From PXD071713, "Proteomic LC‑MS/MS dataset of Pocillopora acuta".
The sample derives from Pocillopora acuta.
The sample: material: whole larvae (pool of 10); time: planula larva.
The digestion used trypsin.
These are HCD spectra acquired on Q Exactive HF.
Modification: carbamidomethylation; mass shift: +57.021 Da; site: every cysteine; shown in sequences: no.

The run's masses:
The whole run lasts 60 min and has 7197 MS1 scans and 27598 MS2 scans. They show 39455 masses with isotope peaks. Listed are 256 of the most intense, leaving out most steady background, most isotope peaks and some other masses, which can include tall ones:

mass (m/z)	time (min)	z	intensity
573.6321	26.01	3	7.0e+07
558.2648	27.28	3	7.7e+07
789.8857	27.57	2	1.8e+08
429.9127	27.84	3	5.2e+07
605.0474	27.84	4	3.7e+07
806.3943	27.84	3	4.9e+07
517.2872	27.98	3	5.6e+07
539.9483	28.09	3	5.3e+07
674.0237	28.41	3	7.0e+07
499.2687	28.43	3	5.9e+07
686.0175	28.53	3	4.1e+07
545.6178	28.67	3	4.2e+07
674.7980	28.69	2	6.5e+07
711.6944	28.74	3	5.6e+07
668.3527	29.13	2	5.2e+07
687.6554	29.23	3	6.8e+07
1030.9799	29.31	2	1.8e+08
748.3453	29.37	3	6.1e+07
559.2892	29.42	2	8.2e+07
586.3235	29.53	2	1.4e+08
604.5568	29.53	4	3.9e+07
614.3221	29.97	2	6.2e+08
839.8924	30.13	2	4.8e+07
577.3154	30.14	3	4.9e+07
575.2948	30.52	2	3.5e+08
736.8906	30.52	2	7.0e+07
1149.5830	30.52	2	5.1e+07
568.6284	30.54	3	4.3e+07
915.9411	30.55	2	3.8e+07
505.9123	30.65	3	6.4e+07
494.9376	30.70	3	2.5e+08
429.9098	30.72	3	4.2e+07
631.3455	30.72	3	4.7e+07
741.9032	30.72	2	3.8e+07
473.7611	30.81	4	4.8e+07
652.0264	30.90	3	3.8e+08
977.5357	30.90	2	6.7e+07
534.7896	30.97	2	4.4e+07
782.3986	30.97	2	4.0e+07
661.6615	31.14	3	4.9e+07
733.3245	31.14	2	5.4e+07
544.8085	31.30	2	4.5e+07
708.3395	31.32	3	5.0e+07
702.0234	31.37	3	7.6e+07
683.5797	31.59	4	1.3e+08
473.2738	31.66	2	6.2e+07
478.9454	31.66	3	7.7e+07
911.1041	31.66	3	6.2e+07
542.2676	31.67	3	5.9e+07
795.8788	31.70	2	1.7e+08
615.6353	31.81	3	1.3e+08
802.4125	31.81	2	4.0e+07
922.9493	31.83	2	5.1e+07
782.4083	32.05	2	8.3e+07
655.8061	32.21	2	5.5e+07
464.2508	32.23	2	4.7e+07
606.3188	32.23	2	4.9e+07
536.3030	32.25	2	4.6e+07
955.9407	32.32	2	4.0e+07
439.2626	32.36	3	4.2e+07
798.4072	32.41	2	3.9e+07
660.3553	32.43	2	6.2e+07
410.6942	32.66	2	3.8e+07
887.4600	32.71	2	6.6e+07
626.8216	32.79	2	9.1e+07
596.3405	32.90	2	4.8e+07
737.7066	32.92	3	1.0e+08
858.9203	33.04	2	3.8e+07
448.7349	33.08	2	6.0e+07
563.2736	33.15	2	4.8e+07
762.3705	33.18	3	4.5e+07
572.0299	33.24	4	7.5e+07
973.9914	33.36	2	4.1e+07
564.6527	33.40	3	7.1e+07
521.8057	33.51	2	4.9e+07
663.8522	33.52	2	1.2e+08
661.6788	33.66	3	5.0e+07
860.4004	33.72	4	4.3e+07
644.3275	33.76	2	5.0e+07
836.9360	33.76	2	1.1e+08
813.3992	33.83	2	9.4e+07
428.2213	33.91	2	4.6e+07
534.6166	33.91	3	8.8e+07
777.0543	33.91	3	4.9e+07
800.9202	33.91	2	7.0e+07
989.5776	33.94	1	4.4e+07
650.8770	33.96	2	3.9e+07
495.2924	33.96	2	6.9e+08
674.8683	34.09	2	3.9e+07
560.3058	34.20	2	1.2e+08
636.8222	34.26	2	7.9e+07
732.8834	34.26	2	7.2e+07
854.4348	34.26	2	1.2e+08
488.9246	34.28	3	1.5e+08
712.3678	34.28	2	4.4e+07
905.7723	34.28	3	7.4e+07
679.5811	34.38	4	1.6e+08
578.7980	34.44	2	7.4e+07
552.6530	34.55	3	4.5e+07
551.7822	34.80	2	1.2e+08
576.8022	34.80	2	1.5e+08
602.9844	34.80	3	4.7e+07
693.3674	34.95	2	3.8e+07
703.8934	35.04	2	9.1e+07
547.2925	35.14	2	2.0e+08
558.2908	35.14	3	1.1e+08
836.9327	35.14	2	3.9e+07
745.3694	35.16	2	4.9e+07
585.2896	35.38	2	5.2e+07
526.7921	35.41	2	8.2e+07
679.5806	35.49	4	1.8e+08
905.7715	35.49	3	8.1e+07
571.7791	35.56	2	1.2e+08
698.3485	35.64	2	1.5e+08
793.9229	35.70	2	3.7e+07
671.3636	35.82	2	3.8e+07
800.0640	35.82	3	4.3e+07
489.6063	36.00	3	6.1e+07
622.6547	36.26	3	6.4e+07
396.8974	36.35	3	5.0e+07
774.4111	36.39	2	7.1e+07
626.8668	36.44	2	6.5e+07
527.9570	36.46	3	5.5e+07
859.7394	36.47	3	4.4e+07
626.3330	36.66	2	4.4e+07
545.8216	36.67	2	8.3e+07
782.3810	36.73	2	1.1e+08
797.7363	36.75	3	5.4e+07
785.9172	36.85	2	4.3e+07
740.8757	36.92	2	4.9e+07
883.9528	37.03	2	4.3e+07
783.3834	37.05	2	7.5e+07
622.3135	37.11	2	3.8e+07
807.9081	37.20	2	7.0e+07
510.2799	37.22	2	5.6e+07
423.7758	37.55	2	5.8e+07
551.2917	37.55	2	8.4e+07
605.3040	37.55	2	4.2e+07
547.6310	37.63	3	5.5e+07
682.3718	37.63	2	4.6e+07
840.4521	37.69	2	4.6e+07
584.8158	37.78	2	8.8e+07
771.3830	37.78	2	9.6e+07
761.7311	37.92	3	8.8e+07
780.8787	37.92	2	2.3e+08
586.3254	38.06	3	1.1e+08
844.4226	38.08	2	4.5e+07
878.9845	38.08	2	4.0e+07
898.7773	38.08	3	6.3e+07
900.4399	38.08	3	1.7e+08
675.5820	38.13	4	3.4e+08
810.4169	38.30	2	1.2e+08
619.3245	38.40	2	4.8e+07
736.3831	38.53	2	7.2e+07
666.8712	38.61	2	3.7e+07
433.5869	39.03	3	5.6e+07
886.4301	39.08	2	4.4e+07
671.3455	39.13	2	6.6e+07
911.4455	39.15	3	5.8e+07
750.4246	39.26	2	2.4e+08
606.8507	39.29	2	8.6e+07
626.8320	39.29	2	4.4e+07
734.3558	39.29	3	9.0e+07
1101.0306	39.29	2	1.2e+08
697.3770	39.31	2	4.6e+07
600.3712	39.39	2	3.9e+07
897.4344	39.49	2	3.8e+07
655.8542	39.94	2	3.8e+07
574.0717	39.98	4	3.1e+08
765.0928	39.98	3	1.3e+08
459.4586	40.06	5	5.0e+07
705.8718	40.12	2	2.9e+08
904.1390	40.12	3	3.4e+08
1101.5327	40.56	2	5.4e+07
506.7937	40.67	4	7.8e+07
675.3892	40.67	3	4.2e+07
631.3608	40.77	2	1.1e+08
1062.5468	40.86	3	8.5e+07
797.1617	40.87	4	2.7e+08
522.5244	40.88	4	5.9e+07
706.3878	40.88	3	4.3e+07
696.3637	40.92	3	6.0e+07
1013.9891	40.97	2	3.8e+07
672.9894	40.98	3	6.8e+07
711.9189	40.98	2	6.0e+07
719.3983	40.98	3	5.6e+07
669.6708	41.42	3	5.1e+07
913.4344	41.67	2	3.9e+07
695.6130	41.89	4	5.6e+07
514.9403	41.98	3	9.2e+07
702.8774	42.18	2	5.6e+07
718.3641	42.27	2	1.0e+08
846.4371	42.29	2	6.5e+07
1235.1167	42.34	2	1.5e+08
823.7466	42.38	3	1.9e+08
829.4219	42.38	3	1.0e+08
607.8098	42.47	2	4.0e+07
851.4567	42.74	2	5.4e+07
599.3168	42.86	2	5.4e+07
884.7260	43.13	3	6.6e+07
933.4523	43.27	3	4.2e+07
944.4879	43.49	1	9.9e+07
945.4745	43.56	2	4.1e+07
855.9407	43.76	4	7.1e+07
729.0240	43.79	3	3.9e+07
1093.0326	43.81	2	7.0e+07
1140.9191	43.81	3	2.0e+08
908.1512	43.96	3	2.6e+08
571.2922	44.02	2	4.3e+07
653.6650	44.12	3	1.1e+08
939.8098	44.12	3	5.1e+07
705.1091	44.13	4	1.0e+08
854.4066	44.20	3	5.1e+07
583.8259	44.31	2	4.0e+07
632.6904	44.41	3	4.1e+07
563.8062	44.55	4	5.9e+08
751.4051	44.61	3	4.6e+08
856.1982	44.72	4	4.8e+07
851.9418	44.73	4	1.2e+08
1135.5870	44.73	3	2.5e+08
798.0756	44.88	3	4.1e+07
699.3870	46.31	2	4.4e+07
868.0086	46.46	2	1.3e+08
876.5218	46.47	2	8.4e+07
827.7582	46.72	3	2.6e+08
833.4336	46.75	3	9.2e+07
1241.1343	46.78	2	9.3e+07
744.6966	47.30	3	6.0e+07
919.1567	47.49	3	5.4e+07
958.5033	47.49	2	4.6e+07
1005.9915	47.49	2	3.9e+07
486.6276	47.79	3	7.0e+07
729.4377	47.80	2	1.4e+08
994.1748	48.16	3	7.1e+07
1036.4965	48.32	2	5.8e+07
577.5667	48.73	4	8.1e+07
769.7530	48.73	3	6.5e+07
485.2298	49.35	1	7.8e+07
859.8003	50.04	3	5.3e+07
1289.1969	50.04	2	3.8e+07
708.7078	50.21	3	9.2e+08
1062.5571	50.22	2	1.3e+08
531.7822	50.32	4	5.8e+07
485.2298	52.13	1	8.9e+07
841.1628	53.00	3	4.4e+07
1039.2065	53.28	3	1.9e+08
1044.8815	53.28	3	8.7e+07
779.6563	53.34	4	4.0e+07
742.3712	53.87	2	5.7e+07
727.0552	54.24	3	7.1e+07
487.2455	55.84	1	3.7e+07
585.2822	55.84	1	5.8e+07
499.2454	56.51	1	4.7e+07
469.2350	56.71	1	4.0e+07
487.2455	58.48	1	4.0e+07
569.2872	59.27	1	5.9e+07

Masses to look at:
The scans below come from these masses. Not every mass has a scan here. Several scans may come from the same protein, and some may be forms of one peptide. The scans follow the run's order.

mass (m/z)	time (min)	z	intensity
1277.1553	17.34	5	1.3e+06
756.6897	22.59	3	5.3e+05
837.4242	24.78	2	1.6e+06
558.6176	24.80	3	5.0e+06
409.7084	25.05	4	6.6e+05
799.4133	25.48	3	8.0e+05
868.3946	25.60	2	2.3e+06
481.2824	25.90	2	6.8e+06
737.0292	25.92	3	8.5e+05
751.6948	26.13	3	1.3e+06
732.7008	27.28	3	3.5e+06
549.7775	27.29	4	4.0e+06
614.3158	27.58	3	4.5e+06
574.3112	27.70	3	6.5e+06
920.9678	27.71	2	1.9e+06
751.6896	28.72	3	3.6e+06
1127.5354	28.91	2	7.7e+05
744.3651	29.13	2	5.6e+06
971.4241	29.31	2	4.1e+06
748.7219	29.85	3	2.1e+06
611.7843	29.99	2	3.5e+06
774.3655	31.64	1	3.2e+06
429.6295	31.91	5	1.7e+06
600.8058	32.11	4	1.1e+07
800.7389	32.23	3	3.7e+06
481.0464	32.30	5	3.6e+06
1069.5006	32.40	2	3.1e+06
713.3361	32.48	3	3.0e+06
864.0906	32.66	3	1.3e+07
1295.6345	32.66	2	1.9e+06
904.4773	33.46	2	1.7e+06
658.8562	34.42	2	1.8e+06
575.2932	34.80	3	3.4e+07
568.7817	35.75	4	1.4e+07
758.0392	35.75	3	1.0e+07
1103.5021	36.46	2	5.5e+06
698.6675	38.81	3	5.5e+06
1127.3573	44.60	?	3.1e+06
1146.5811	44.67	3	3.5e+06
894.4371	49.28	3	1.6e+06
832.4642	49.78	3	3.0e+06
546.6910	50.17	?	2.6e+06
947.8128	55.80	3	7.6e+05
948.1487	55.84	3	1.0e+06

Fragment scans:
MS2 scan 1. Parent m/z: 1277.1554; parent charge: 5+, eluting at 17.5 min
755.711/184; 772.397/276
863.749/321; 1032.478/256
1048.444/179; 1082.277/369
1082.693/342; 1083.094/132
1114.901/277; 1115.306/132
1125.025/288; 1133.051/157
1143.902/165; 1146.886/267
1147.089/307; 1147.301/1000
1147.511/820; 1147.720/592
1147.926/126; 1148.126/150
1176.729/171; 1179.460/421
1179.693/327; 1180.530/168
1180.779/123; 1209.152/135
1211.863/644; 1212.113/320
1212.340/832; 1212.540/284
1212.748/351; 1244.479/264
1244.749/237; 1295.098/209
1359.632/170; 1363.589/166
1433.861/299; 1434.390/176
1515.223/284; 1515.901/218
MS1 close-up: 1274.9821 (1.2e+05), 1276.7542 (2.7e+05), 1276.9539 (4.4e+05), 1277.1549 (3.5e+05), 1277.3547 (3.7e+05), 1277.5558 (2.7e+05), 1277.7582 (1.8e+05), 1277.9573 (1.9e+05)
Proposed sequence: unassigned

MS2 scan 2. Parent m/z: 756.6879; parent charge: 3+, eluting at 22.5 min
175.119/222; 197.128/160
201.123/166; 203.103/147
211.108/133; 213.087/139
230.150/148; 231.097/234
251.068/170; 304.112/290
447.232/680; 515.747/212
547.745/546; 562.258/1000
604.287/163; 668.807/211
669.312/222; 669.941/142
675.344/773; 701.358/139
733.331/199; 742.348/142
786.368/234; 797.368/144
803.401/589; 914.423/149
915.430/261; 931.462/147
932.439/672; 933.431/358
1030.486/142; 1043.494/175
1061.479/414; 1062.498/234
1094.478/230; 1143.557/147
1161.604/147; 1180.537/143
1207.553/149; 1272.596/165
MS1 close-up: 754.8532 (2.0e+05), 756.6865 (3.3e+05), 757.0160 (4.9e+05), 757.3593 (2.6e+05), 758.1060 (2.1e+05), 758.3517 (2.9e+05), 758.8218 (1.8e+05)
Proposed sequence: KKIEM(+15.99)DM(+15.99)ADLEEQLDASNR
Estimated confidence: very likely
Fragment ions:
- y1, 175.119
- y4, 447.232
- y5, 562.258
- y6, 675.344
- y7, 803.401
- y8, 932.439
- y9, 1061.479
- b9, 1094.478
- b9++, 547.745
- b10, 1207.553
- b10++, 604.287
- b11++, 668.807
- b12++, 733.331
- b13++, 797.368
- y7-NH3, 786.368
- y8-H2O, 914.423
- y8-NH3, 915.430
- b9-CH4SO, 1030.486
- b11++ M+1, 669.312

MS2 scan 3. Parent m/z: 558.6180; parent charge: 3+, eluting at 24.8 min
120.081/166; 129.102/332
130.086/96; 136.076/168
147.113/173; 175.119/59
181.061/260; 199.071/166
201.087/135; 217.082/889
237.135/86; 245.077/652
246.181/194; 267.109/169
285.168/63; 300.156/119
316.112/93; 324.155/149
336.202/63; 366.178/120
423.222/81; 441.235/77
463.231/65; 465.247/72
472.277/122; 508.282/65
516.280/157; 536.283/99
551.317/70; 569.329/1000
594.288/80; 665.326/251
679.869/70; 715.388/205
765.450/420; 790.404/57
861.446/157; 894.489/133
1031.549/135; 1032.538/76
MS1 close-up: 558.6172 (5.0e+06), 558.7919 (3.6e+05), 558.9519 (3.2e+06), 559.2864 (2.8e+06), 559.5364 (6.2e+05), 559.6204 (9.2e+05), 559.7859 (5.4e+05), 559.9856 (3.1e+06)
Proposed sequence: DEAEVVHEPVPPEVK
Estimated confidence: near certain
Fragment ions:
- y1, 147.113
- y2, 246.181
- y4, 472.277
- y5, 569.329
- y5++, 285.168
- y7, 765.450
- y8, 894.489
- y9, 1031.549
- y9++, 516.280
- y12++, 679.869
- y13++, 715.388
- b2, 245.077
- b3, 316.112
- y1-H2O, 129.102
- y1-NH3, 130.086
- y5-H2O, 551.317
- a2, 217.082
- internal-EA, 201.087
- internal-VH, 237.135
- internal-HE, 267.109
- internal-AEV, 300.156
- internal-PPE, 324.155
- internal-VVH, 336.202
- internal-VHE, 366.178
- internal-EPVP, 423.222
- internal-VHEP, 463.231
- internal-EVVH, 465.247

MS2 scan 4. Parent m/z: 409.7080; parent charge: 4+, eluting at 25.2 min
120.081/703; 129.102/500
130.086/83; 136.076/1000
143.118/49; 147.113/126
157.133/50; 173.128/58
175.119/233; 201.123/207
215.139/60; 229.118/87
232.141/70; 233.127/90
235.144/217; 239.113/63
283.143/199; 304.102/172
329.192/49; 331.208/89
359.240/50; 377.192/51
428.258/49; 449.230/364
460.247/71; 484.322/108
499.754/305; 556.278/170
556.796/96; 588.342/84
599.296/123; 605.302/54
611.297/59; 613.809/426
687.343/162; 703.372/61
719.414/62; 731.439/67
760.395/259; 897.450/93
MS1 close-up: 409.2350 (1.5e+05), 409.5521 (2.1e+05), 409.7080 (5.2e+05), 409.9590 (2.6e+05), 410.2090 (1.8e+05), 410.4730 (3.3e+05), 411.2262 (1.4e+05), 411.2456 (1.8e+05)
Proposed sequence: no peptide assigned

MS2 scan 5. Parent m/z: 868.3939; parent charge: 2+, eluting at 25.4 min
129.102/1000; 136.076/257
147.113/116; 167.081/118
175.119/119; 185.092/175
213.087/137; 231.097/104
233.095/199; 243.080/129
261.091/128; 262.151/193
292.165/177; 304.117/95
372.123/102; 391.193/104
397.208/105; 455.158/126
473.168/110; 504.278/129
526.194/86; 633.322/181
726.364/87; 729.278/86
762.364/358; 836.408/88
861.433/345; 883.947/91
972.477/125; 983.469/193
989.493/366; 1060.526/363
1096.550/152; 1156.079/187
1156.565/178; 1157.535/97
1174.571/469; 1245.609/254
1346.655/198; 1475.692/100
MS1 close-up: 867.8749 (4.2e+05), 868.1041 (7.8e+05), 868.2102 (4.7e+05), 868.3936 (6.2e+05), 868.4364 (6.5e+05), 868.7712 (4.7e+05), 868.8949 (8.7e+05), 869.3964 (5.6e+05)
Proposed sequence: EMETANAQVEELESR
Estimated confidence: near certain
Fragment ions:
- y1, 175.119
- y2, 262.151
- y3, 391.193
- y4, 504.278
- y5, 633.322
- y6, 762.364
- y7, 861.433
- y8, 989.493
- y9, 1060.526
- y10, 1174.571
- y11, 1245.609
- y12, 1346.655
- y13, 1475.692
- b2, 261.091
- y10-H2O, 1156.565
- y10-NH3, 1157.535
- b2-H2O, 243.080
- b3-H2O, 372.123
- b4-H2O, 473.168
- a2, 233.095
- internal-ET-H2O, 213.087
- internal-ET, 231.097
Likely co-fragmented peptide: YKAEVASSPSKDEIIEQSELSYK, 3+, precursor 867.77. Ions: y1 147.113, b2 292.165, y3 397.208, y6 726.364, y8 983.469, y9 1096.550

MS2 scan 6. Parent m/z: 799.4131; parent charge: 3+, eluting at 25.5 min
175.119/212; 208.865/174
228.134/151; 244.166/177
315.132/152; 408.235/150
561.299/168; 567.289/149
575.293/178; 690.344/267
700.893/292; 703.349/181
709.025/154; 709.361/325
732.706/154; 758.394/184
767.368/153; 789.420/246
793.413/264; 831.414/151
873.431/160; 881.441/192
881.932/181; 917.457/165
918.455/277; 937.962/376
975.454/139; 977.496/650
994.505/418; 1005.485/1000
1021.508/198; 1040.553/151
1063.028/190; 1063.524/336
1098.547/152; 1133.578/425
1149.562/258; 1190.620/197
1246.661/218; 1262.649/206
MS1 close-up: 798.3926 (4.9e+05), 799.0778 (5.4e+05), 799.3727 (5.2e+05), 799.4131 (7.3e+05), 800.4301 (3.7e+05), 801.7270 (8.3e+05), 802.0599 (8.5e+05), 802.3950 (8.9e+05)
Proposed sequence: AKAHLEEGNAQLKSEVEELGSR picked at isotope +1
Estimated confidence: near certain
Fragment ions:
- y1, 175.119
- y5, 561.299
- y6, 690.344
- y7, 789.420
- y8, 918.455
- y9, 1005.485
- y10, 1133.578
- y10++, 567.289
- y11, 1246.661
- y16++, 873.431
- y17++, 937.962
- y18++, 994.505
- y19++, 1063.028
- y19+++, 709.025
- y20++, 1098.547
- y20+++, 732.706
- b4, 408.235
- b10, 1021.508
- b11, 1149.562
- b11++, 575.293
- b12, 1262.649
- prec-NH3+++, 793.413
- y19+++ M+1, 709.361
- y19++ M+1, 1063.524

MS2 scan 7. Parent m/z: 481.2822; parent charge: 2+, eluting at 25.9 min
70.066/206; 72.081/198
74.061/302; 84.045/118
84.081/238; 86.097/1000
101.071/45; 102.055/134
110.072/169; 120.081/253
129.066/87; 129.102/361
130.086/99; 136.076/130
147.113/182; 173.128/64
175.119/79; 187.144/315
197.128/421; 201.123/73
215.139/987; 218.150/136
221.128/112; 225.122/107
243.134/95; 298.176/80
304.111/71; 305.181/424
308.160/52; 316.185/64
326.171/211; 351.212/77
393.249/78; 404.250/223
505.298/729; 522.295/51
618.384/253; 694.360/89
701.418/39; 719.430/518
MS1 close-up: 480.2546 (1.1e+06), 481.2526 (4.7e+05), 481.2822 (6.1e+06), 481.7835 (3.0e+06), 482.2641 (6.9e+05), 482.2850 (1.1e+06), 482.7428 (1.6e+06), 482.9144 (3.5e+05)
Proposed sequence: EITLTVSAK
Estimated confidence: near certain
Fragment ions:
- y1, 147.113
- y2, 218.150
- y3, 305.181
- y4, 404.250
- y5, 505.298
- y6, 618.384
- y7, 719.430
- b2, 243.134
- y1-H2O, 129.102
- y1-NH3, 130.086
- y2-NH3, 201.123
- y7-H2O, 701.418
- y7-H2O++, 351.212
- b2-H2O, 225.122
- b3-H2O, 326.171
- a1, 102.055
- a2, 215.139
- a3, 316.185
- imm V, 72.081
- imm T, 74.061
- imm E-H2O, 84.045
- imm K-NH3, 84.081
- imm L/I, 86.097

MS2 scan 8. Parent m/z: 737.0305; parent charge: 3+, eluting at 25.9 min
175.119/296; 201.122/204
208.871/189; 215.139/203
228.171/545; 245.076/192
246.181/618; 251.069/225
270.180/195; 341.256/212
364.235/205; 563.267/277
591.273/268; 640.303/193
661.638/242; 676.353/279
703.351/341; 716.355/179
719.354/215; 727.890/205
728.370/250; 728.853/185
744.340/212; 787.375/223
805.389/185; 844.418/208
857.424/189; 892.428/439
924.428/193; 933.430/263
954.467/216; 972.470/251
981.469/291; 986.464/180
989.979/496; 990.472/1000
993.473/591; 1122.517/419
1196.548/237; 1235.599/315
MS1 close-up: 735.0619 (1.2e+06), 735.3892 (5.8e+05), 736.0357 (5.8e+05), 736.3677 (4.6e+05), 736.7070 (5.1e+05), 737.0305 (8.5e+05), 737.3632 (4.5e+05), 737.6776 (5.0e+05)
Proposed sequence: IIHNFM(+15.99)IQGGDFTKGDGTGGK
Estimated confidence: very likely
Fragment ions:
- y7, 591.273
- y8, 719.354
- y13, 1196.548
- y19+++, 661.638
- b3, 364.235
- b17++, 924.428
- y12-NH3, 1122.517

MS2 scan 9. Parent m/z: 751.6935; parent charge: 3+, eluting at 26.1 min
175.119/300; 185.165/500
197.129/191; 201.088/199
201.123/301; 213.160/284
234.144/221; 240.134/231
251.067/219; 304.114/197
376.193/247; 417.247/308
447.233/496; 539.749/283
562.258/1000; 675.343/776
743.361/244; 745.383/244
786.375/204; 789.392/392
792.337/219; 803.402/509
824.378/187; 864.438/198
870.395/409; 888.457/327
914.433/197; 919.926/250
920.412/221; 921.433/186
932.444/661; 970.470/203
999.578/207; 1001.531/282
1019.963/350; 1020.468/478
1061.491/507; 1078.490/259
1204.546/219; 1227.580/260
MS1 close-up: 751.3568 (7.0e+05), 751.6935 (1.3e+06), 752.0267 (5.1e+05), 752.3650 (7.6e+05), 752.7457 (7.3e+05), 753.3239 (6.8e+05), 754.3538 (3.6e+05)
Proposed sequence: KKIEMDM(+15.99)ADLEEQLDASNR picked at isotope +1
Estimated confidence: likely
Close rivals: KKIEM(+15.99)DMADLEEQLDASNR picked at isotope +1 (long shot)
Fragment ions, assuming the first:
- y1, 175.119
- y3, 376.193
- y4, 447.233
- y5, 562.258
- y6, 675.343
- y7, 803.402
- y8, 932.444
- y9, 1061.491
- b9, 1078.490
- b9++, 539.749
- y7-NH3, 786.375
- y8-H2O, 914.433

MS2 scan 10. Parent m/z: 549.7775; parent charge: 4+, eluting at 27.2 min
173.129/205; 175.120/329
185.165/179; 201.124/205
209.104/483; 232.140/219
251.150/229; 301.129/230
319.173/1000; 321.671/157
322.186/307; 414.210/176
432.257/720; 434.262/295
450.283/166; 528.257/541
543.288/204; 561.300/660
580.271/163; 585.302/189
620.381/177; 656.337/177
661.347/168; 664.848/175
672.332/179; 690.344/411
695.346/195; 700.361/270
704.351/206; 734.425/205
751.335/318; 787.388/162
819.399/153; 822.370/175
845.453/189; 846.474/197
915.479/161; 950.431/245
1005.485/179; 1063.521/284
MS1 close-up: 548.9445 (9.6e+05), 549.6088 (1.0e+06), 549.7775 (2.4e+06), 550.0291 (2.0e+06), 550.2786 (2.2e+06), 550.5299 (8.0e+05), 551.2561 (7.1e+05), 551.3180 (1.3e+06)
Proposed sequence: AHLEEGNAQLKSEVEELGSR
Estimated confidence: near certain
Fragment ions:
- y1, 175.120
- y3, 319.173
- y4, 432.257
- y5, 561.300
- y6, 690.344
- y9, 1005.485
- b2, 209.104
- b3, 322.186
- b5, 580.271
- b7, 751.335
- b8, 822.370
- b9, 950.431
- b10, 1063.521
- b13++, 704.351
- y5-H2O, 543.288
- y6-H2O, 672.332
- b13-H2O++, 695.346
- internal-HL, 251.150

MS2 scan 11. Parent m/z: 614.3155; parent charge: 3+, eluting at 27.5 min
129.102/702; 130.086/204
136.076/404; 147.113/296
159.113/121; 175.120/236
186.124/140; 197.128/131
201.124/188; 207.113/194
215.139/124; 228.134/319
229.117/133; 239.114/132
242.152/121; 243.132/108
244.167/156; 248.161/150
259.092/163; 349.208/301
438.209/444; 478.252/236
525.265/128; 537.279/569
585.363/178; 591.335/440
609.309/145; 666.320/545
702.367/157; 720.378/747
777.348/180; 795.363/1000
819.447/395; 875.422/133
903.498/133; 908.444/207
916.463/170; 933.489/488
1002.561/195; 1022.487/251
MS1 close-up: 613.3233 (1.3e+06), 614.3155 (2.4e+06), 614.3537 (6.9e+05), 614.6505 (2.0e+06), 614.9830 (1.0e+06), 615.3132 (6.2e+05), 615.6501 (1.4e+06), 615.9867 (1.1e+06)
Proposed sequence: HTQAVEELNVELETTK
Estimated confidence: near certain
Fragment ions:
- y1, 147.113
- y2, 248.161
- y3, 349.208
- y4, 478.252
- y5, 591.335
- y6, 720.378
- y7, 819.447
- y8, 933.489
- y12++, 702.367
- b2, 239.114
- b4, 438.209
- b5, 537.279
- b6, 666.320
- b7, 795.363
- b8, 908.444
- b9, 1022.487
- y1-H2O, 129.102
- y1-NH3, 130.086
- y8-NH3, 916.463
- b7-H2O, 777.348
- internal-VE-CO, 201.124
- internal-EL-CO, 215.139
- internal-LN, 228.134
- internal-VE, 229.117
- internal-EL, 243.132
- internal-EE, 259.092

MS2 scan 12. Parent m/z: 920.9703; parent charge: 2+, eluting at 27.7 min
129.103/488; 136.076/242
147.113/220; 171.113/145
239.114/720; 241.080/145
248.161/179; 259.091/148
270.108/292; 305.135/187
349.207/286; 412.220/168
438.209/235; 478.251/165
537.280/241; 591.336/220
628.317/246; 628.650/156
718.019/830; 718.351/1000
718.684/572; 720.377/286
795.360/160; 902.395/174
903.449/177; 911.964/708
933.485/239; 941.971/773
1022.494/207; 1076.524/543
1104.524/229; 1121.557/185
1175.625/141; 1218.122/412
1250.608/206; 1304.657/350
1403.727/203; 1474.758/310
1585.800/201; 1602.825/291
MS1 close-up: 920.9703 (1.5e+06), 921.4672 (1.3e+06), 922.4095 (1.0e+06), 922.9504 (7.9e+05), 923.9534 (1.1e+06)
Same neutral mass as scan 11, at another charge and at about the same time. The peaks in common include scan 11's b9, y1, y2, y3, y4, y5, y6 and y8.
Proposed sequence: HTQAVEELNVELETTK
Estimated confidence: near certain
Fragment ions:
- y1, 147.113
- y2, 248.161
- y3, 349.207
- y4, 478.251
- y5, 591.336
- y6, 720.377
- y8, 933.485
- y10, 1175.625
- y11, 1304.657
- y12, 1403.727
- y13, 1474.758
- y14, 1602.825
- b2, 239.114
- b4, 438.209
- b5, 537.280
- b7, 795.360
- b9, 1022.494
- b10, 1121.557
- b11, 1250.608
- y1-H2O, 129.103
- y14-NH3, 1585.800
- b10-NH3, 1104.524
- prec-H2O++, 911.964
- internal-AV, 171.113
- internal-EE-H2O, 241.080
- internal-EE, 259.091

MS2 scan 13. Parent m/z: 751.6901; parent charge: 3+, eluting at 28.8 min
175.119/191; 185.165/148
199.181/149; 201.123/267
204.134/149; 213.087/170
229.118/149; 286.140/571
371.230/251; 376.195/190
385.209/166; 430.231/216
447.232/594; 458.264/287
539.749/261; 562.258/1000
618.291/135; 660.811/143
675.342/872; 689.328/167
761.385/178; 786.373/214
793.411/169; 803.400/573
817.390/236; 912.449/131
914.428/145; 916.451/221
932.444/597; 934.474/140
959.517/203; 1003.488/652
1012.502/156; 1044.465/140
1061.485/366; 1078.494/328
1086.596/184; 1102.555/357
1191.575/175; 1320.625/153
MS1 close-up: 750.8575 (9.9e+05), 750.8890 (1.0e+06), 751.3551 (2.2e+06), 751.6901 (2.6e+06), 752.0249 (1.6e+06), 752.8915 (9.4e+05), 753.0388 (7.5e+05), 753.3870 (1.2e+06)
Proposed sequence: KKIEM(+15.99)DMADLEEQLDASNR picked at isotope +1
Estimated confidence: very likely
Close rivals: KKIEMDM(+15.99)ADLEEQLDASNR picked at isotope +1 (long shot)
Fragment ions, assuming the first:
- y1, 175.119
- y3, 376.195
- y4, 447.232
- y5, 562.258
- y6, 675.342
- y7, 803.400
- y8, 932.444
- y9, 1061.485
- b6, 761.385
- b9, 1078.494
- b9++, 539.749
- b10, 1191.575
- b11, 1320.625
- b11++, 660.811
- y7-NH3, 786.373
- y8-H2O, 914.428
- y9-NH3, 1044.465
- internal-DL-CO, 201.123
- internal-DL, 229.118
- internal-KIE, 371.230

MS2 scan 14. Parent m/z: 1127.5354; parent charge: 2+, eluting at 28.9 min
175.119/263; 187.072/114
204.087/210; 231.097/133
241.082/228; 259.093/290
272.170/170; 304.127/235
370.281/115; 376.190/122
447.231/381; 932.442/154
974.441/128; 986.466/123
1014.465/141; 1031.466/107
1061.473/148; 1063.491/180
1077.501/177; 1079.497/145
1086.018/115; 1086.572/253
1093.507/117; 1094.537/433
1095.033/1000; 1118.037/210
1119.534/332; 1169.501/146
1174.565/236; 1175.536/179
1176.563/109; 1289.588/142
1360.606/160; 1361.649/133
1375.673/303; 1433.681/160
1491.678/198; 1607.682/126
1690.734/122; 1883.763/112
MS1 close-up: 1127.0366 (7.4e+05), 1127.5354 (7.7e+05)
Proposed sequence: KKIEM(+15.99)DMADLEEQLDASNR picked at isotope +2
Estimated confidence: very likely
Close rivals: KKIEMDM(+15.99)ADLEEQLDASNR picked at isotope +2 (long shot)
Fragment ions, assuming the first:
- y1, 175.119
- y3, 376.190
- y4, 447.231
- y8, 932.442
- y9, 1061.473
- y10, 1174.565
- y11, 1289.588
- y13, 1491.678
- b3, 370.281
- prec-CH4SO++, 1094.537
- prec-NH3++, 1118.037
- prec-CH4SO++ M+1, 1095.033

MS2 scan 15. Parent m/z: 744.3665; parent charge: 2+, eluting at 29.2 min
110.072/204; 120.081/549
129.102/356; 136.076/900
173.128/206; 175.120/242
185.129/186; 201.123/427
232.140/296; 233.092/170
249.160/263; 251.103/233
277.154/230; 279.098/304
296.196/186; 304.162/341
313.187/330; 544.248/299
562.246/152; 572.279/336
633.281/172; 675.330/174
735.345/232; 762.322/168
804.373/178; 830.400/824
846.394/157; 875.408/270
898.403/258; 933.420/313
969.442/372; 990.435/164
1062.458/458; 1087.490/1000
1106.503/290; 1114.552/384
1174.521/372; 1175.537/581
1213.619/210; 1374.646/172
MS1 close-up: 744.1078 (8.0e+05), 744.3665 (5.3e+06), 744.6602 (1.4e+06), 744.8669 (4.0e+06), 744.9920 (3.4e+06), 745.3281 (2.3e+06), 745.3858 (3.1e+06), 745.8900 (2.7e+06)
Proposed sequence: IAQLEEELEEER
Estimated confidence: near certain
Fragment ions:
- y1, 175.120
- y2, 304.162
- y4, 562.246
- y5, 675.330
- y6, 804.373
- y7, 933.420
- y8, 1062.458
- y9, 1175.537
- y11, 1374.646
- b2, 185.129
- b3, 313.187

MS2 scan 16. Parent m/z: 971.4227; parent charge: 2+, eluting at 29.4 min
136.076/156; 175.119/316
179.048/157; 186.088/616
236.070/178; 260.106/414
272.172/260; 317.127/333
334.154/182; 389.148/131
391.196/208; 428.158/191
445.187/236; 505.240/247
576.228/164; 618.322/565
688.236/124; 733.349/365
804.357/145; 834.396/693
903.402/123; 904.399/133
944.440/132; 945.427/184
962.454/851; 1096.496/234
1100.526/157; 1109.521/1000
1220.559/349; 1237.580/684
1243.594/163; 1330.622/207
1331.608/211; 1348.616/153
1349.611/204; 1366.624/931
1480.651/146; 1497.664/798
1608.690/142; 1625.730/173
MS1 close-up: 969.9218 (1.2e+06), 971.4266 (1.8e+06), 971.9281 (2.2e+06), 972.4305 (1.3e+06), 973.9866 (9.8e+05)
Proposed sequence: ANMQMEQFQTDLNSER
Estimated confidence: near certain
Fragment ions:
- y1, 175.119
- y3, 391.196
- y4, 505.240
- y5, 618.322
- y6, 733.349
- y7, 834.396
- y8, 962.454
- y9, 1109.521
- y10, 1237.580
- y11, 1366.624
- y12, 1497.664
- y13, 1625.730
- b2, 186.088
- b3, 317.127
- b4, 445.187
- b5, 576.228
- y8-H2O, 944.440
- y8-NH3, 945.427
- y10-NH3, 1220.559
- y11-H2O, 1348.616
- y12-NH3, 1480.651
- y13-NH3, 1608.690
- y13-H2O++, 804.357
- b4-NH3, 428.158
- internal-MQ, 260.106
- internal-QME, 389.148
- y11-H2O M+1, 1349.611

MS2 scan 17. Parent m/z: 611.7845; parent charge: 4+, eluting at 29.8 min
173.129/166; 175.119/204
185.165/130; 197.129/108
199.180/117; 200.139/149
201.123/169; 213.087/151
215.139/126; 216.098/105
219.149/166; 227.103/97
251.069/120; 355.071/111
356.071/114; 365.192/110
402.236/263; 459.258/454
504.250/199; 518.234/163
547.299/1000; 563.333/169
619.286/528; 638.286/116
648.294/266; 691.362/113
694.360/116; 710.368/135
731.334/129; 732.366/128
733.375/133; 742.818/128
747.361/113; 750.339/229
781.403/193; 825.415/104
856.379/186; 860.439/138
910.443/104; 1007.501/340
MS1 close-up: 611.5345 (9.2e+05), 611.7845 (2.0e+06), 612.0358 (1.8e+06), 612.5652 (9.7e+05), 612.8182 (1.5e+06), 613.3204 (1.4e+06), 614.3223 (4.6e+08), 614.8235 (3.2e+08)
Proposed sequence: unassigned

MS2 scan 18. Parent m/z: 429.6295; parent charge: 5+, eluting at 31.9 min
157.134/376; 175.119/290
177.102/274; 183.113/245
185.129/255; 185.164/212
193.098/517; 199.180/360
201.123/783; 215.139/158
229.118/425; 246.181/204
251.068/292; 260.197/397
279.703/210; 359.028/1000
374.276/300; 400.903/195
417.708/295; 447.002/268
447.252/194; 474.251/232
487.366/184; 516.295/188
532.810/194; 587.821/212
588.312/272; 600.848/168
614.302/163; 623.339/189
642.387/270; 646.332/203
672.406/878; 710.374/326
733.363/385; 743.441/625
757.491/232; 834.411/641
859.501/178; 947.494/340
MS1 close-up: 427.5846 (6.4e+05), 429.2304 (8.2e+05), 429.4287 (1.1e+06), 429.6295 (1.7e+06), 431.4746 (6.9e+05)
Proposed sequence: LDVSNAFSILPNAHQFDKK
Estimated confidence: toss-up
Fragment ions:
- b2, 229.118
- b8, 834.411
- b9, 947.494
- a2, 201.123

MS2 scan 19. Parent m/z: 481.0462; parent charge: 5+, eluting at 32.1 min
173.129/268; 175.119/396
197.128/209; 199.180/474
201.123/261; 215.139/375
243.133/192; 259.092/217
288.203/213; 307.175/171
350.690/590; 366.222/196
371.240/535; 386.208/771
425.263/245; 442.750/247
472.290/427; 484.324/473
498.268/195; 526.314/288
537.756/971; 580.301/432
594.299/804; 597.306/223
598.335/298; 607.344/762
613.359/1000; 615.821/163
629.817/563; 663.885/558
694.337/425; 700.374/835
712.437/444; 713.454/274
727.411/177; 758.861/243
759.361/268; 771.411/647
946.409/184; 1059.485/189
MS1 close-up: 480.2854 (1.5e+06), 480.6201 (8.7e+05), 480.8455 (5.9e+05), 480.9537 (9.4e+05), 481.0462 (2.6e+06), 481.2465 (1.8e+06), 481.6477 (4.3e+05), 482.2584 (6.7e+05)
Proposed sequence: KSLESERDELAEELASSTHLR picked at isotope +1
Estimated confidence: near certain
Fragment ions:
- y1, 175.119
- y2, 288.203
- y3, 425.263
- y4, 526.314
- y5++, 307.175
- y6, 700.374
- y6++, 350.690
- y7, 771.411
- y7++, 386.208
- y8++, 442.750
- b9++, 537.756
- b10++, 594.299
- b11++, 629.817
- b12++, 694.337
- b13++, 758.861
- y9-H2O++, 498.268
- internal-SL-CO, 173.129
- internal-SL, 201.123
- internal-LE-CO, 215.139
- internal-LE, 243.133
- internal-EE, 259.092
- b13++ M+1, 759.361

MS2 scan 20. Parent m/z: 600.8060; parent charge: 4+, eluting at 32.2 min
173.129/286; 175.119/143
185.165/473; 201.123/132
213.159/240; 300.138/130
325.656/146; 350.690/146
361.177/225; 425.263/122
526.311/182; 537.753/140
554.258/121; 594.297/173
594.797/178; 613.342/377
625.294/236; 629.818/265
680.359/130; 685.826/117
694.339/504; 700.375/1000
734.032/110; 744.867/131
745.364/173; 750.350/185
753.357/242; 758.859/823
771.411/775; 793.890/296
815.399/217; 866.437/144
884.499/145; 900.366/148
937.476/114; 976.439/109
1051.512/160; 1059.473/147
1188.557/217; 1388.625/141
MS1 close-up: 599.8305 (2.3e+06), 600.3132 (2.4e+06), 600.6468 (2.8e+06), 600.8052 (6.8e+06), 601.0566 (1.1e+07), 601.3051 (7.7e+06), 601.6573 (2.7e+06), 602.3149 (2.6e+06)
Proposed sequence: KSLESERDELAEELASSTHLR
Estimated confidence: near certain
Fragment ions:
- y1, 175.119
- y3, 425.263
- y4, 526.311
- y5, 613.342
- y6, 700.375
- y6++, 350.690
- y7, 771.411
- y8, 884.499
- b9++, 537.753
- b10++, 594.297
- b11++, 629.818
- b12++, 694.339
- b13++, 758.859
- b14++, 815.399
- b12-NH3++, 685.826
- b13-NH3++, 750.350
- internal-SL-CO, 173.129
- internal-SL, 201.123
- b10++ M+1, 594.797

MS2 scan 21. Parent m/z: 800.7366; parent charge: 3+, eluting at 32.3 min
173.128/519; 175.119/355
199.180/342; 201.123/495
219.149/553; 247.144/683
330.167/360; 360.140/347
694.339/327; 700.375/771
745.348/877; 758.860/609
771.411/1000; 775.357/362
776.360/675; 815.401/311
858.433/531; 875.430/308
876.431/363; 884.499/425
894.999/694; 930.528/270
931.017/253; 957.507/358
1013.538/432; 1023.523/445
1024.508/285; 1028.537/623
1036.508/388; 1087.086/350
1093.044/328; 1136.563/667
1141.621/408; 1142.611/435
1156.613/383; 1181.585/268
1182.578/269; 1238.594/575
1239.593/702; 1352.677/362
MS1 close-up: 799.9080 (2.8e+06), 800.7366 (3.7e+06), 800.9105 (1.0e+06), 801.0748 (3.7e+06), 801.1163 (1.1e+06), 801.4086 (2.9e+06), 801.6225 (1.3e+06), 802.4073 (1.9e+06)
Same neutral mass as scan 20, in a different charge state and at about the same time. Recurring here: scan 20's b12++, b13++, b14++, y1, y6, y7 and y8.
Proposed sequence: KSLESERDELAEELASSTHLR
Estimated confidence: very likely
Fragment ions:
- y1, 175.119
- y6, 700.375
- y7, 771.411
- y8, 884.499
- y9, 1013.538
- y18++, 1036.508
- y19++, 1093.044
- y20++, 1136.563
- b12++, 694.339
- b13++, 758.860
- b14++, 815.401
- internal-SLE, 330.167

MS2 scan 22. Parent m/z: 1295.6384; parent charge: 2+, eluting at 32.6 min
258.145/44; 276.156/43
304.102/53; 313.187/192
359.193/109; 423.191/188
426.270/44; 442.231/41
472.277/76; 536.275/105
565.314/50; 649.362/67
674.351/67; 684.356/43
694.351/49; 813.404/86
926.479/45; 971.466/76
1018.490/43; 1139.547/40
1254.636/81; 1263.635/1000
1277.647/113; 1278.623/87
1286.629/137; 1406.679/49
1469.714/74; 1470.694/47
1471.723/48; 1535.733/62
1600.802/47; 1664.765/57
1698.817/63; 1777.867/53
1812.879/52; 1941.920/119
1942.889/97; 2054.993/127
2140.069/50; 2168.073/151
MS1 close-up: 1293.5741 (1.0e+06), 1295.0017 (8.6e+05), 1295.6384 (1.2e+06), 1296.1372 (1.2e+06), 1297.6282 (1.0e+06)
Relative to scan 15, this peptide measures about 1102.54 Da heavier. Recurring here: that scan's b3. Shifted by that mass: that scan's y1 to 1277.647 (y10 here), y2 to 1406.679 (y11 here), y4 to 1664.765 (y13 here), y5 to 1777.867 (y14 here).
Proposed sequence: IAQLEEELEEERTQNELLM(+15.99)EK
Estimated confidence: very likely
Fragment ions:
- y2, 276.156
- y3, 423.191
- y4, 536.275
- y5, 649.362
- y10, 1277.647
- y11, 1406.679
- y12, 1535.733
- y13, 1664.765
- y14, 1777.867
- y16++, 1018.490
- y18++, 1139.547
- b3, 313.187
- b4, 426.270
- b6, 684.356
- b7, 813.404
- b8, 926.479
- b12, 1469.714
- b14, 1698.817
- b15, 1812.879
- b16, 1941.920
- b16++, 971.466
- b17, 2054.993
- b18, 2168.073
- y2-H2O, 258.145
- y3-CH4SO, 359.193
- y4-CH4SO, 472.277
- a18, 2140.069
- prec-CH4SO++, 1263.635
- prec-H2O++, 1286.629
- internal-AQLE, 442.231

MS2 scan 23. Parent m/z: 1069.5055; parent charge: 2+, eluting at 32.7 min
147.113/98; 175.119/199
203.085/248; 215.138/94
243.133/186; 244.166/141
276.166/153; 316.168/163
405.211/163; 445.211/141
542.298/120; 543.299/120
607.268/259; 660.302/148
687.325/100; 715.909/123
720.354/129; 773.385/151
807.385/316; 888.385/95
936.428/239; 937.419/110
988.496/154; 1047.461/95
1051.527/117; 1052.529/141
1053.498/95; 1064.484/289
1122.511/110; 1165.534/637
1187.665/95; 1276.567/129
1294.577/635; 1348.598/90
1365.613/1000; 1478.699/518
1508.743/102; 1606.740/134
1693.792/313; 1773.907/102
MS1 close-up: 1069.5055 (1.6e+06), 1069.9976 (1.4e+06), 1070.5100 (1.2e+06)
Proposed sequence: AMLESQLAETQESLSDETR
Estimated confidence: very likely
Fragment ions:
- y1, 175.119
- y2, 276.166
- y3, 405.211
- y5, 607.268
- y6, 720.354
- y7, 807.385
- y8, 936.428
- y9, 1064.484
- y10, 1165.534
- y11, 1294.577
- y12, 1365.613
- y13, 1478.699
- y14, 1606.740
- y15, 1693.792
- b2, 203.085
- b3, 316.168
- b4, 445.211
- b6, 660.302
- b7, 773.385
- y9-NH3, 1047.461
- y11-H2O, 1276.567
- y12-NH3, 1348.598
- internal-LE-CO, 215.138
- internal-LE, 243.133

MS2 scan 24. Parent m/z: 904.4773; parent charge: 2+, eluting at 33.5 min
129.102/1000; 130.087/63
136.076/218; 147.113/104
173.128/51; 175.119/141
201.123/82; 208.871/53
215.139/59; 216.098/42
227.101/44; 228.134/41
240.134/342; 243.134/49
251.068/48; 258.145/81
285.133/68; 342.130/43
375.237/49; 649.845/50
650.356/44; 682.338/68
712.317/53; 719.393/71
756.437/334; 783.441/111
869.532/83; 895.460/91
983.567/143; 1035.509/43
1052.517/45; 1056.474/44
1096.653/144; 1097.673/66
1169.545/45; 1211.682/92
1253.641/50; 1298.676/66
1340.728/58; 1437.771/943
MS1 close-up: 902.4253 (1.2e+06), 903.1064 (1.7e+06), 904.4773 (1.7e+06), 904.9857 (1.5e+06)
Proposed sequence: (+42.01)-AEKPEDLNLPNAVISR
Estimated confidence: near certain
Fragment ions:
- y1, 175.119
- y3, 375.237
- y7, 756.437
- y8, 869.532
- y9, 983.567
- y10, 1096.653
- y11, 1211.682
- y12, 1340.728
- y13, 1437.771
- y13++, 719.393
- y14++, 783.441
- b6, 712.317
- b9, 1052.517
- b9-NH3, 1035.509
- internal-IS-CO, 173.128
- internal-IS, 201.123
- internal-PE, 227.101
- internal-LN, 228.134
- internal-EK-H2O, 240.134
- internal-EK, 258.145
- internal-PED, 342.130

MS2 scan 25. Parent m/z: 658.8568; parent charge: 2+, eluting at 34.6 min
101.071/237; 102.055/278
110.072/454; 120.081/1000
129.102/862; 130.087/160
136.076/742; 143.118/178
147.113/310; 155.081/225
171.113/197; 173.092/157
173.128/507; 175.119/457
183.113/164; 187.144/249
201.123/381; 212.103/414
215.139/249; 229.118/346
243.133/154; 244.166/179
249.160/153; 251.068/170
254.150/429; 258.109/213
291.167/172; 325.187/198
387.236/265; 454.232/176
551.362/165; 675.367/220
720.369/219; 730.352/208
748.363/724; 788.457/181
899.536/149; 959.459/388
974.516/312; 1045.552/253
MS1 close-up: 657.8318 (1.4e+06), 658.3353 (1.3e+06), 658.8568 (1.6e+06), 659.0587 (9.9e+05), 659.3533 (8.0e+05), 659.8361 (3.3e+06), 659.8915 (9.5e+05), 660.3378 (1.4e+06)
Proposed sequence: ATVAGEIGDVISGK
Estimated confidence: near certain
Fragment ions:
- y1, 147.113
- y3, 291.167
- y7, 675.367
- y8, 788.457
- y10, 974.516
- y11, 1045.552
- b2, 173.092
- y1-H2O, 129.102
- y1-NH3, 130.087
- b2-H2O, 155.081
- b3-H2O, 254.150
- b4-H2O, 325.187
- a3, 244.166
- internal-AGE, 258.109
- imm E, 102.055

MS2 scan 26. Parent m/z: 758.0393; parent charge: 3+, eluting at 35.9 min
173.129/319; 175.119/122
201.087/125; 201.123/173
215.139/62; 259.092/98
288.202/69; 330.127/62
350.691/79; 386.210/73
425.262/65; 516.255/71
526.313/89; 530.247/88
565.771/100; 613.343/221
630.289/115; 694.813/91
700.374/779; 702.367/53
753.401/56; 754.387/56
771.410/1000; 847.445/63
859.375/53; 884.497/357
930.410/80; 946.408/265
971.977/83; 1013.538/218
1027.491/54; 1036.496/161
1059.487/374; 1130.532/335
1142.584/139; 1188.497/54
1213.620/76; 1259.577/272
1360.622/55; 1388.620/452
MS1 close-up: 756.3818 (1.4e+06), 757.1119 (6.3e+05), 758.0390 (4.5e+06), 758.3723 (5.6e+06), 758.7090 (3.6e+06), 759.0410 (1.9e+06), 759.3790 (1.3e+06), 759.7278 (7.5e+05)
Compared with scan 21, the neutral mass is about 128.09 Da lighter. The peaks in common include scan 21's y1, y6, y7, y8, y9 and y18++. Shifted by that mass, divided by the ion's charge: scan 21's b12++ to 630.289 (b11++ here), b13++ to 694.813 (b12++ here).
Proposed sequence: SLESERDELAEELASSTHLR
Estimated confidence: near certain
Fragment ions:
- y1, 175.119
- y2, 288.202
- y3, 425.262
- y4, 526.313
- y5, 613.343
- y6, 700.374
- y6++, 350.691
- y7, 771.410
- y7++, 386.210
- y8, 884.497
- y9, 1013.538
- y10, 1142.584
- y11, 1213.620
- y17++, 971.977
- y18++, 1036.496
- b2, 201.123
- b8, 946.408
- b9, 1059.487
- b9++, 530.247
- b10, 1130.532
- b10++, 565.771
- b11, 1259.577
- b11++, 630.289
- b12, 1388.620
- b12++, 694.813
- y7-H2O, 753.401
- y7-NH3, 754.387
- y18-H2O++, 1027.491
- a2, 173.129
- a12, 1360.622
- internal-AE, 201.087
- internal-EE, 259.092
- internal-AEE, 330.127

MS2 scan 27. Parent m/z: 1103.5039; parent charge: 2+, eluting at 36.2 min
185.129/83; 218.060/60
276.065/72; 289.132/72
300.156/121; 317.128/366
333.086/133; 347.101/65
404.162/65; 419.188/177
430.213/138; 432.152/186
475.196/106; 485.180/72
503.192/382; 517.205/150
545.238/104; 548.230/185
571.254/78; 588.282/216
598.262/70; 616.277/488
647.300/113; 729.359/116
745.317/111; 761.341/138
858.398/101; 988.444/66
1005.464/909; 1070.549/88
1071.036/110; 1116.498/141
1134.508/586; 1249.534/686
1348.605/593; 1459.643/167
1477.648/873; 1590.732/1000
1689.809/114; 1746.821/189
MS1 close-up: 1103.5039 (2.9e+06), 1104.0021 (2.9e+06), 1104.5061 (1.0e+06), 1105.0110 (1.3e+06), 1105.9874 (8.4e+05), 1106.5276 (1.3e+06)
Proposed sequence: IADCGVIEVDEPFNVERED
Estimated confidence: near certain
Fragment ions:
- y3, 419.188
- y4, 548.230
- y5, 647.300
- y6, 761.341
- y8, 1005.464
- y9, 1134.508
- y10, 1249.534
- y11, 1348.605
- y12, 1477.648
- y13, 1590.732
- y14, 1689.809
- y15, 1746.821
- b2, 185.129
- b3, 300.156
- b5, 517.205
- b6, 616.277
- b7, 729.359
- b8, 858.398
- y8-NH3, 988.444
- y9-H2O, 1116.498
- y12-H2O, 1459.643
- b6-H2O, 598.262
- a6, 588.282
- internal-CG, 218.060
- internal-DC, 276.065
- internal-CGV, 317.128
- internal-DCG, 333.086
- internal-ADC, 347.101
- internal-CGVI, 430.213
- internal-DCGV, 432.152

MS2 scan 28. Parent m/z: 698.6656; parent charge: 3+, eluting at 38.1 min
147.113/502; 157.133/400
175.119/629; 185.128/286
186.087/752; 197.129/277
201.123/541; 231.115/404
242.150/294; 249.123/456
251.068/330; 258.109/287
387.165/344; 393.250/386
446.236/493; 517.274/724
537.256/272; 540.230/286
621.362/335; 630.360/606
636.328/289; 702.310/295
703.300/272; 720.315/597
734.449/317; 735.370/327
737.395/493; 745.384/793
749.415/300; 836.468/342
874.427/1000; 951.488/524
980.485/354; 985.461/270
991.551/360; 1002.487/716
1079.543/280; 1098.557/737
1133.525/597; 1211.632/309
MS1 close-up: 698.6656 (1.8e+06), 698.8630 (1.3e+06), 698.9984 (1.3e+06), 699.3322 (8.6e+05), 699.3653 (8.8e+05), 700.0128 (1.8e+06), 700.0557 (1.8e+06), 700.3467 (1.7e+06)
Proposed sequence: QLEADYLQMQEDLAAAER
Estimated confidence: near certain
Fragment ions:
- y1, 175.119
- y4, 446.236
- y5, 517.274
- y6, 630.360
- y7, 745.384
- y8, 874.427
- y9, 1002.487
- y10, 1133.525
- b2, 242.150
- b6, 720.315
- y9-NH3, 985.461
- b5-NH3, 540.230
- b6-H2O, 702.310
- b6-NH3, 703.300
- internal-LA-CO, 157.133
- internal-LA, 185.128
- internal-QE, 258.109

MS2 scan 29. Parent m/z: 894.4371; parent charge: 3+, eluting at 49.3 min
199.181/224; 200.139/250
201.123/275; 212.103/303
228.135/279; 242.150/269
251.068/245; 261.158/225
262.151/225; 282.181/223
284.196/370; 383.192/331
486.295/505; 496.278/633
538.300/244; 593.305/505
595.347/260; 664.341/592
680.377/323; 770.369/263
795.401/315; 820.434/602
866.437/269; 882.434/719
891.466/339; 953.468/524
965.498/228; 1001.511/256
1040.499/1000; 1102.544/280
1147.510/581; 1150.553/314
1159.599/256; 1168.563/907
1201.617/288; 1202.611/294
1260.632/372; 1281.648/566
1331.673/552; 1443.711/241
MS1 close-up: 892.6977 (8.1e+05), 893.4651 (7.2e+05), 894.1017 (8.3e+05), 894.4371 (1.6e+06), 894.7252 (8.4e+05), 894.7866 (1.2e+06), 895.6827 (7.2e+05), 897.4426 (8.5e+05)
Proposed sequence: FLQVEEIENVFAIGDCNNTPELK picked at isotope +2
Estimated confidence: toss-up
Fragment ions:
- y4, 486.295
- y10, 1147.510
- b2, 261.158
- b9, 1102.544
- b10, 1201.617
- b10 M+1, 1202.611

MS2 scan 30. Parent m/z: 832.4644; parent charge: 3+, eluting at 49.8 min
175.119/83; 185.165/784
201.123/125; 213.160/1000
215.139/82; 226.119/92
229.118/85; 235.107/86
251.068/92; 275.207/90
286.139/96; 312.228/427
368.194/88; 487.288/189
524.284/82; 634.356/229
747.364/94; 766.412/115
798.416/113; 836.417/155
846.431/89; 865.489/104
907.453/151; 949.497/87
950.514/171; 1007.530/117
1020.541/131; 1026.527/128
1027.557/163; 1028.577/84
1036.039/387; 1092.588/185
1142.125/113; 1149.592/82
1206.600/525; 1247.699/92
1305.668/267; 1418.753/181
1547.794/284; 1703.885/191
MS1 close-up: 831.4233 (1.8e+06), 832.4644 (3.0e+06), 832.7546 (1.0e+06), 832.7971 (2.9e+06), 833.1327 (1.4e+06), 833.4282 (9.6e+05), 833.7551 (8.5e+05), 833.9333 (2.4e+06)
Proposed sequence: IVVIGGGPVGVELVGELASDFPDKK
Estimated confidence: near certain
Fragment ions:
- y2, 275.207
- y4, 487.288
- y5, 634.356
- y7, 836.417
- y8, 907.453
- y9, 1020.541
- y11, 1206.600
- y12, 1305.668
- y13, 1418.753
- y14, 1547.794
- y16, 1703.885
- y18++, 950.514
- y20++, 1007.530
- y21++, 1036.039
- y22++, 1092.588
- y23++, 1142.125
- b2, 213.160
- b3, 312.228
- a2, 185.165
- internal-VE-CO, 201.123
- internal-VE, 229.118
- internal-GVE, 286.139

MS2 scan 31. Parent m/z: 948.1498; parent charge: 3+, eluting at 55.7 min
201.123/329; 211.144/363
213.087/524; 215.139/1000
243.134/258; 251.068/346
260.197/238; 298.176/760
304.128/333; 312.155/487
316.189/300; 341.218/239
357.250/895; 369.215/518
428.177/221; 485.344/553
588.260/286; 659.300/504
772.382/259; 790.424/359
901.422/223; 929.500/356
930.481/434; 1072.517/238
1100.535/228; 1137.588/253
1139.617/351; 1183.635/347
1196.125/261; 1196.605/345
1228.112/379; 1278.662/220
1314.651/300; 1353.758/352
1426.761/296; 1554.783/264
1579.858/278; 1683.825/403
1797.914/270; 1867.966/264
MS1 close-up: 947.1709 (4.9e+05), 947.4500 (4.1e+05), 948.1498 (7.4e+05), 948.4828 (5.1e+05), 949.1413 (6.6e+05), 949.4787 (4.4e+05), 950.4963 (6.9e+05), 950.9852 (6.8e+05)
Proposed sequence: TLTAPDVFEALEEM(+15.99)EFEQFIKPLK picked at isotope +1
Estimated confidence: very likely
Fragment ions:
- y2, 260.197
- y3, 357.250
- y4, 485.344
- y12, 1554.783
- y13, 1683.825
- y15, 1867.966
- y17++, 1072.517
- y20++, 1228.112
- b2, 215.139
- b3, 316.189
- b3-H2O, 298.176
- b4-H2O, 369.215
- internal-PDV, 312.155
- internal-PDVFEA, 659.300

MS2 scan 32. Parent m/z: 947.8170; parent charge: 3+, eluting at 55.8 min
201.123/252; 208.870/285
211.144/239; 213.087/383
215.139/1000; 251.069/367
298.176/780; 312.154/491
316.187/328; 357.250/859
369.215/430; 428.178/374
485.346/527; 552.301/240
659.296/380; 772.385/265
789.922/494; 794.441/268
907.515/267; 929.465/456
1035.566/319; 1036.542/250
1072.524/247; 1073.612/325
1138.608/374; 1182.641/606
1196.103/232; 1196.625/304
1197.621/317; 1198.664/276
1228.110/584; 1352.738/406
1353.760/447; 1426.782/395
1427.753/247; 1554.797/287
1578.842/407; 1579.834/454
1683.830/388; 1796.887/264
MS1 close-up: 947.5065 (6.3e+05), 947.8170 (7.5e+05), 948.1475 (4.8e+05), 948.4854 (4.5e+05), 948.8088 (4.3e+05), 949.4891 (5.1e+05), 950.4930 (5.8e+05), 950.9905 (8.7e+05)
Proposed sequence: TLTAPDVFEALEEM(+15.99)EFEQFIKPLK
Estimated confidence: very likely
Fragment ions:
- y3, 357.250
- y4, 485.346
- y12, 1554.797
- y13, 1683.830
- y20++, 1228.110
- b2, 215.139
- b3, 316.187
- y20-CH4SO++, 1196.103
- b3-H2O, 298.176
- b4-H2O, 369.215
- internal-PDV, 312.154

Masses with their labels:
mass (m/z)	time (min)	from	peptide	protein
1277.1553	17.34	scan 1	not assigned	-
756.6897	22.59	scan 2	KKIEM(+15.99)DM(+15.99)ADLEEQLDASNR	Myosin motor domain-containing protein (A0A3M6UZZ8)
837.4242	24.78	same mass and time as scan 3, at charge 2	DEAEVVHEPVPPEVK	Uncharacterized protein (A0A3M6V5A1)
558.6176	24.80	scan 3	DEAEVVHEPVPPEVK	Uncharacterized protein (A0A3M6V5A1)
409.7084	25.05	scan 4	not assigned	-
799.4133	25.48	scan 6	AKAHLEEGNAQLKSEVEELGSR picked at isotope +1	Myosin motor domain-containing protein (A0A3M6UZZ8)
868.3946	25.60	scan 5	EMETANAQVEELESR	Myosin motor domain-containing protein (A0A3M6UZZ8)
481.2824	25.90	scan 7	EITLTVSAK	Uncharacterized protein (A0A3M6V5A1)
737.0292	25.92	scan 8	IIHNFM(+15.99)IQGGDFTKGDGTGGK	Peptidyl-prolyl cis-trans isomerase (A0AAU9VSF6)
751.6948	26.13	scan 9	KKIEMDM(+15.99)ADLEEQLDASNR picked at isotope +1 (site uncertain)	Myosin motor domain-containing protein (A0A3M6UZZ8)
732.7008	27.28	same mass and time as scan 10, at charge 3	AHLEEGNAQLKSEVEELGSR	Myosin motor domain-containing protein (A0A3M6UZZ8)
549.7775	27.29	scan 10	AHLEEGNAQLKSEVEELGSR	Myosin motor domain-containing protein (A0A3M6UZZ8)
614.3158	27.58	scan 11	HTQAVEELNVELETTK	Myosin motor domain-containing protein (A0A3M6UZZ8)
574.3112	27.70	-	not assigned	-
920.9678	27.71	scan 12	HTQAVEELNVELETTK	Myosin motor domain-containing protein (A0A3M6UZZ8)
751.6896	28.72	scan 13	KKIEM(+15.99)DMADLEEQLDASNR picked at isotope +1 (site uncertain)	Myosin motor domain-containing protein (A0A3M6UZZ8)
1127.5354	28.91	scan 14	KKIEM(+15.99)DMADLEEQLDASNR picked at isotope +2 (site uncertain)	Myosin motor domain-containing protein (A0A3M6UZZ8)
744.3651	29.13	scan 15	IAQLEEELEEER	Myosin motor domain-containing protein (A0A3M6UZZ8)
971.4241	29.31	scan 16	ANMQMEQFQTDLNSER	Myosin motor domain-containing protein (A0A3M6UZZ8)
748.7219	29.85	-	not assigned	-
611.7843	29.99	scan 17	not assigned	-
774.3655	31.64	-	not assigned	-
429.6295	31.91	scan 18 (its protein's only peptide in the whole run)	LDVSNAFSILPNAHQFDKK (uncertain)	BTB domain-containing protein (A0AAU9WGG9), if the peptide is right (rests on one peptide)
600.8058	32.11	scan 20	KSLESERDELAEELASSTHLR	Myosin motor domain-containing protein (A0A3M6UZZ8)
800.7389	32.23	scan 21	KSLESERDELAEELASSTHLR	Myosin motor domain-containing protein (A0A3M6UZZ8)
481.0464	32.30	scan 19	KSLESERDELAEELASSTHLR picked at isotope +1	Myosin motor domain-containing protein (A0A3M6UZZ8)
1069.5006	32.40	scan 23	AMLESQLAETQESLSDETR	Myosin motor domain-containing protein (A0A3M6UZZ8)
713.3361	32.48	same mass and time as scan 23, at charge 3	AMLESQLAETQESLSDETR	Myosin motor domain-containing protein (A0A3M6UZZ8)
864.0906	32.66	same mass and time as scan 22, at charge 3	IAQLEEELEEERTQNELLM(+15.99)EK	Myosin motor domain-containing protein (A0A3M6UZZ8)
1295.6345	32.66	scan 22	IAQLEEELEEERTQNELLM(+15.99)EK	Myosin motor domain-containing protein (A0A3M6UZZ8)
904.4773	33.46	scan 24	(+42.01)-AEKPEDLNLPNAVISR	DNA polymerase epsilon subunit 3 (A0AAU9XB90)
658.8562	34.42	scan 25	ATVAGEIGDVISGK	Ketimine reductase mu-crystallin (A0A3M6TES3)
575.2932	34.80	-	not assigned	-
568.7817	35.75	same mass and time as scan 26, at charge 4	SLESERDELAEELASSTHLR	Myosin motor domain-containing protein (A0A3M6UZZ8)
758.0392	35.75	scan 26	SLESERDELAEELASSTHLR	Myosin motor domain-containing protein (A0A3M6UZZ8)
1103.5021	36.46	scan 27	IADCGVIEVDEPFNVERED	Peptidyl-prolyl cis-trans isomerase (A0AAU9VSF6)
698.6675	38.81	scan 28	QLEADYLQMQEDLAAAER	Myosin motor domain-containing protein (A0A3M6UZZ8)
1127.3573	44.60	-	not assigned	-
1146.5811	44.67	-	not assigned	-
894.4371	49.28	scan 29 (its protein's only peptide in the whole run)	FLQVEEIENVFAIGDCNNTPELK picked at isotope +2 (uncertain)	Ferroptosis suppressor protein 1 (A0A3M6TL31), if the peptide is right (rests on one peptide)
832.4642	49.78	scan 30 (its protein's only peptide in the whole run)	IVVIGGGPVGVELVGELASDFPDKK	Ferroptosis suppressor protein 1 (A0A3M6TL31) (rests on one peptide)
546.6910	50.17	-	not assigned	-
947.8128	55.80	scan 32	TLTAPDVFEALEEM(+15.99)EFEQFIKPLK	DNA polymerase epsilon subunit 3 (A0AAU9XB90)
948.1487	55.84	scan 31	TLTAPDVFEALEEM(+15.99)EFEQFIKPLK picked at isotope +1	DNA polymerase epsilon subunit 3 (A0AAU9XB90)

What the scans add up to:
- Scans 2, 5, 6, 9, 10, 11, 12, 13, 14, 15, 16, 19, 20, 21, 22, 23, 26 and 28: 12 peptides of Myosin motor domain-containing protein (pdam_00005731, A0A3M6UZZ8, Pocillopora damicornis). These scans cover residues 1205-1220, 1229-1250, 1292-1306, 1315-1333, 1624-1642, 1688-1705, 1708-1728, 1742-1762 and 1766-1781 of its 1976 residues.
- Scans 3 and 7: 2 peptides of Uncharacterized protein (pdam_00020651, A0A3M6V5A1, Pocillopora damicornis). These scans cover residues 76-90 and 135-143 of its 162 residues.
- Scans 8 and 27: 2 peptides of Peptidyl-prolyl cis-trans isomerase (PMEA_00011024, A0AAU9VSF6, Pocillopora meandrina). These scans cover residues 96-116 and 198-216 of its 216 residues.
- Scans 24, 31 and 32: 2 peptides of DNA polymerase epsilon subunit 3 (PMEA_00020270, A0AAU9XB90, Pocillopora meandrina). These scans cover residues 2-17 and 63-86 of its 152 residues.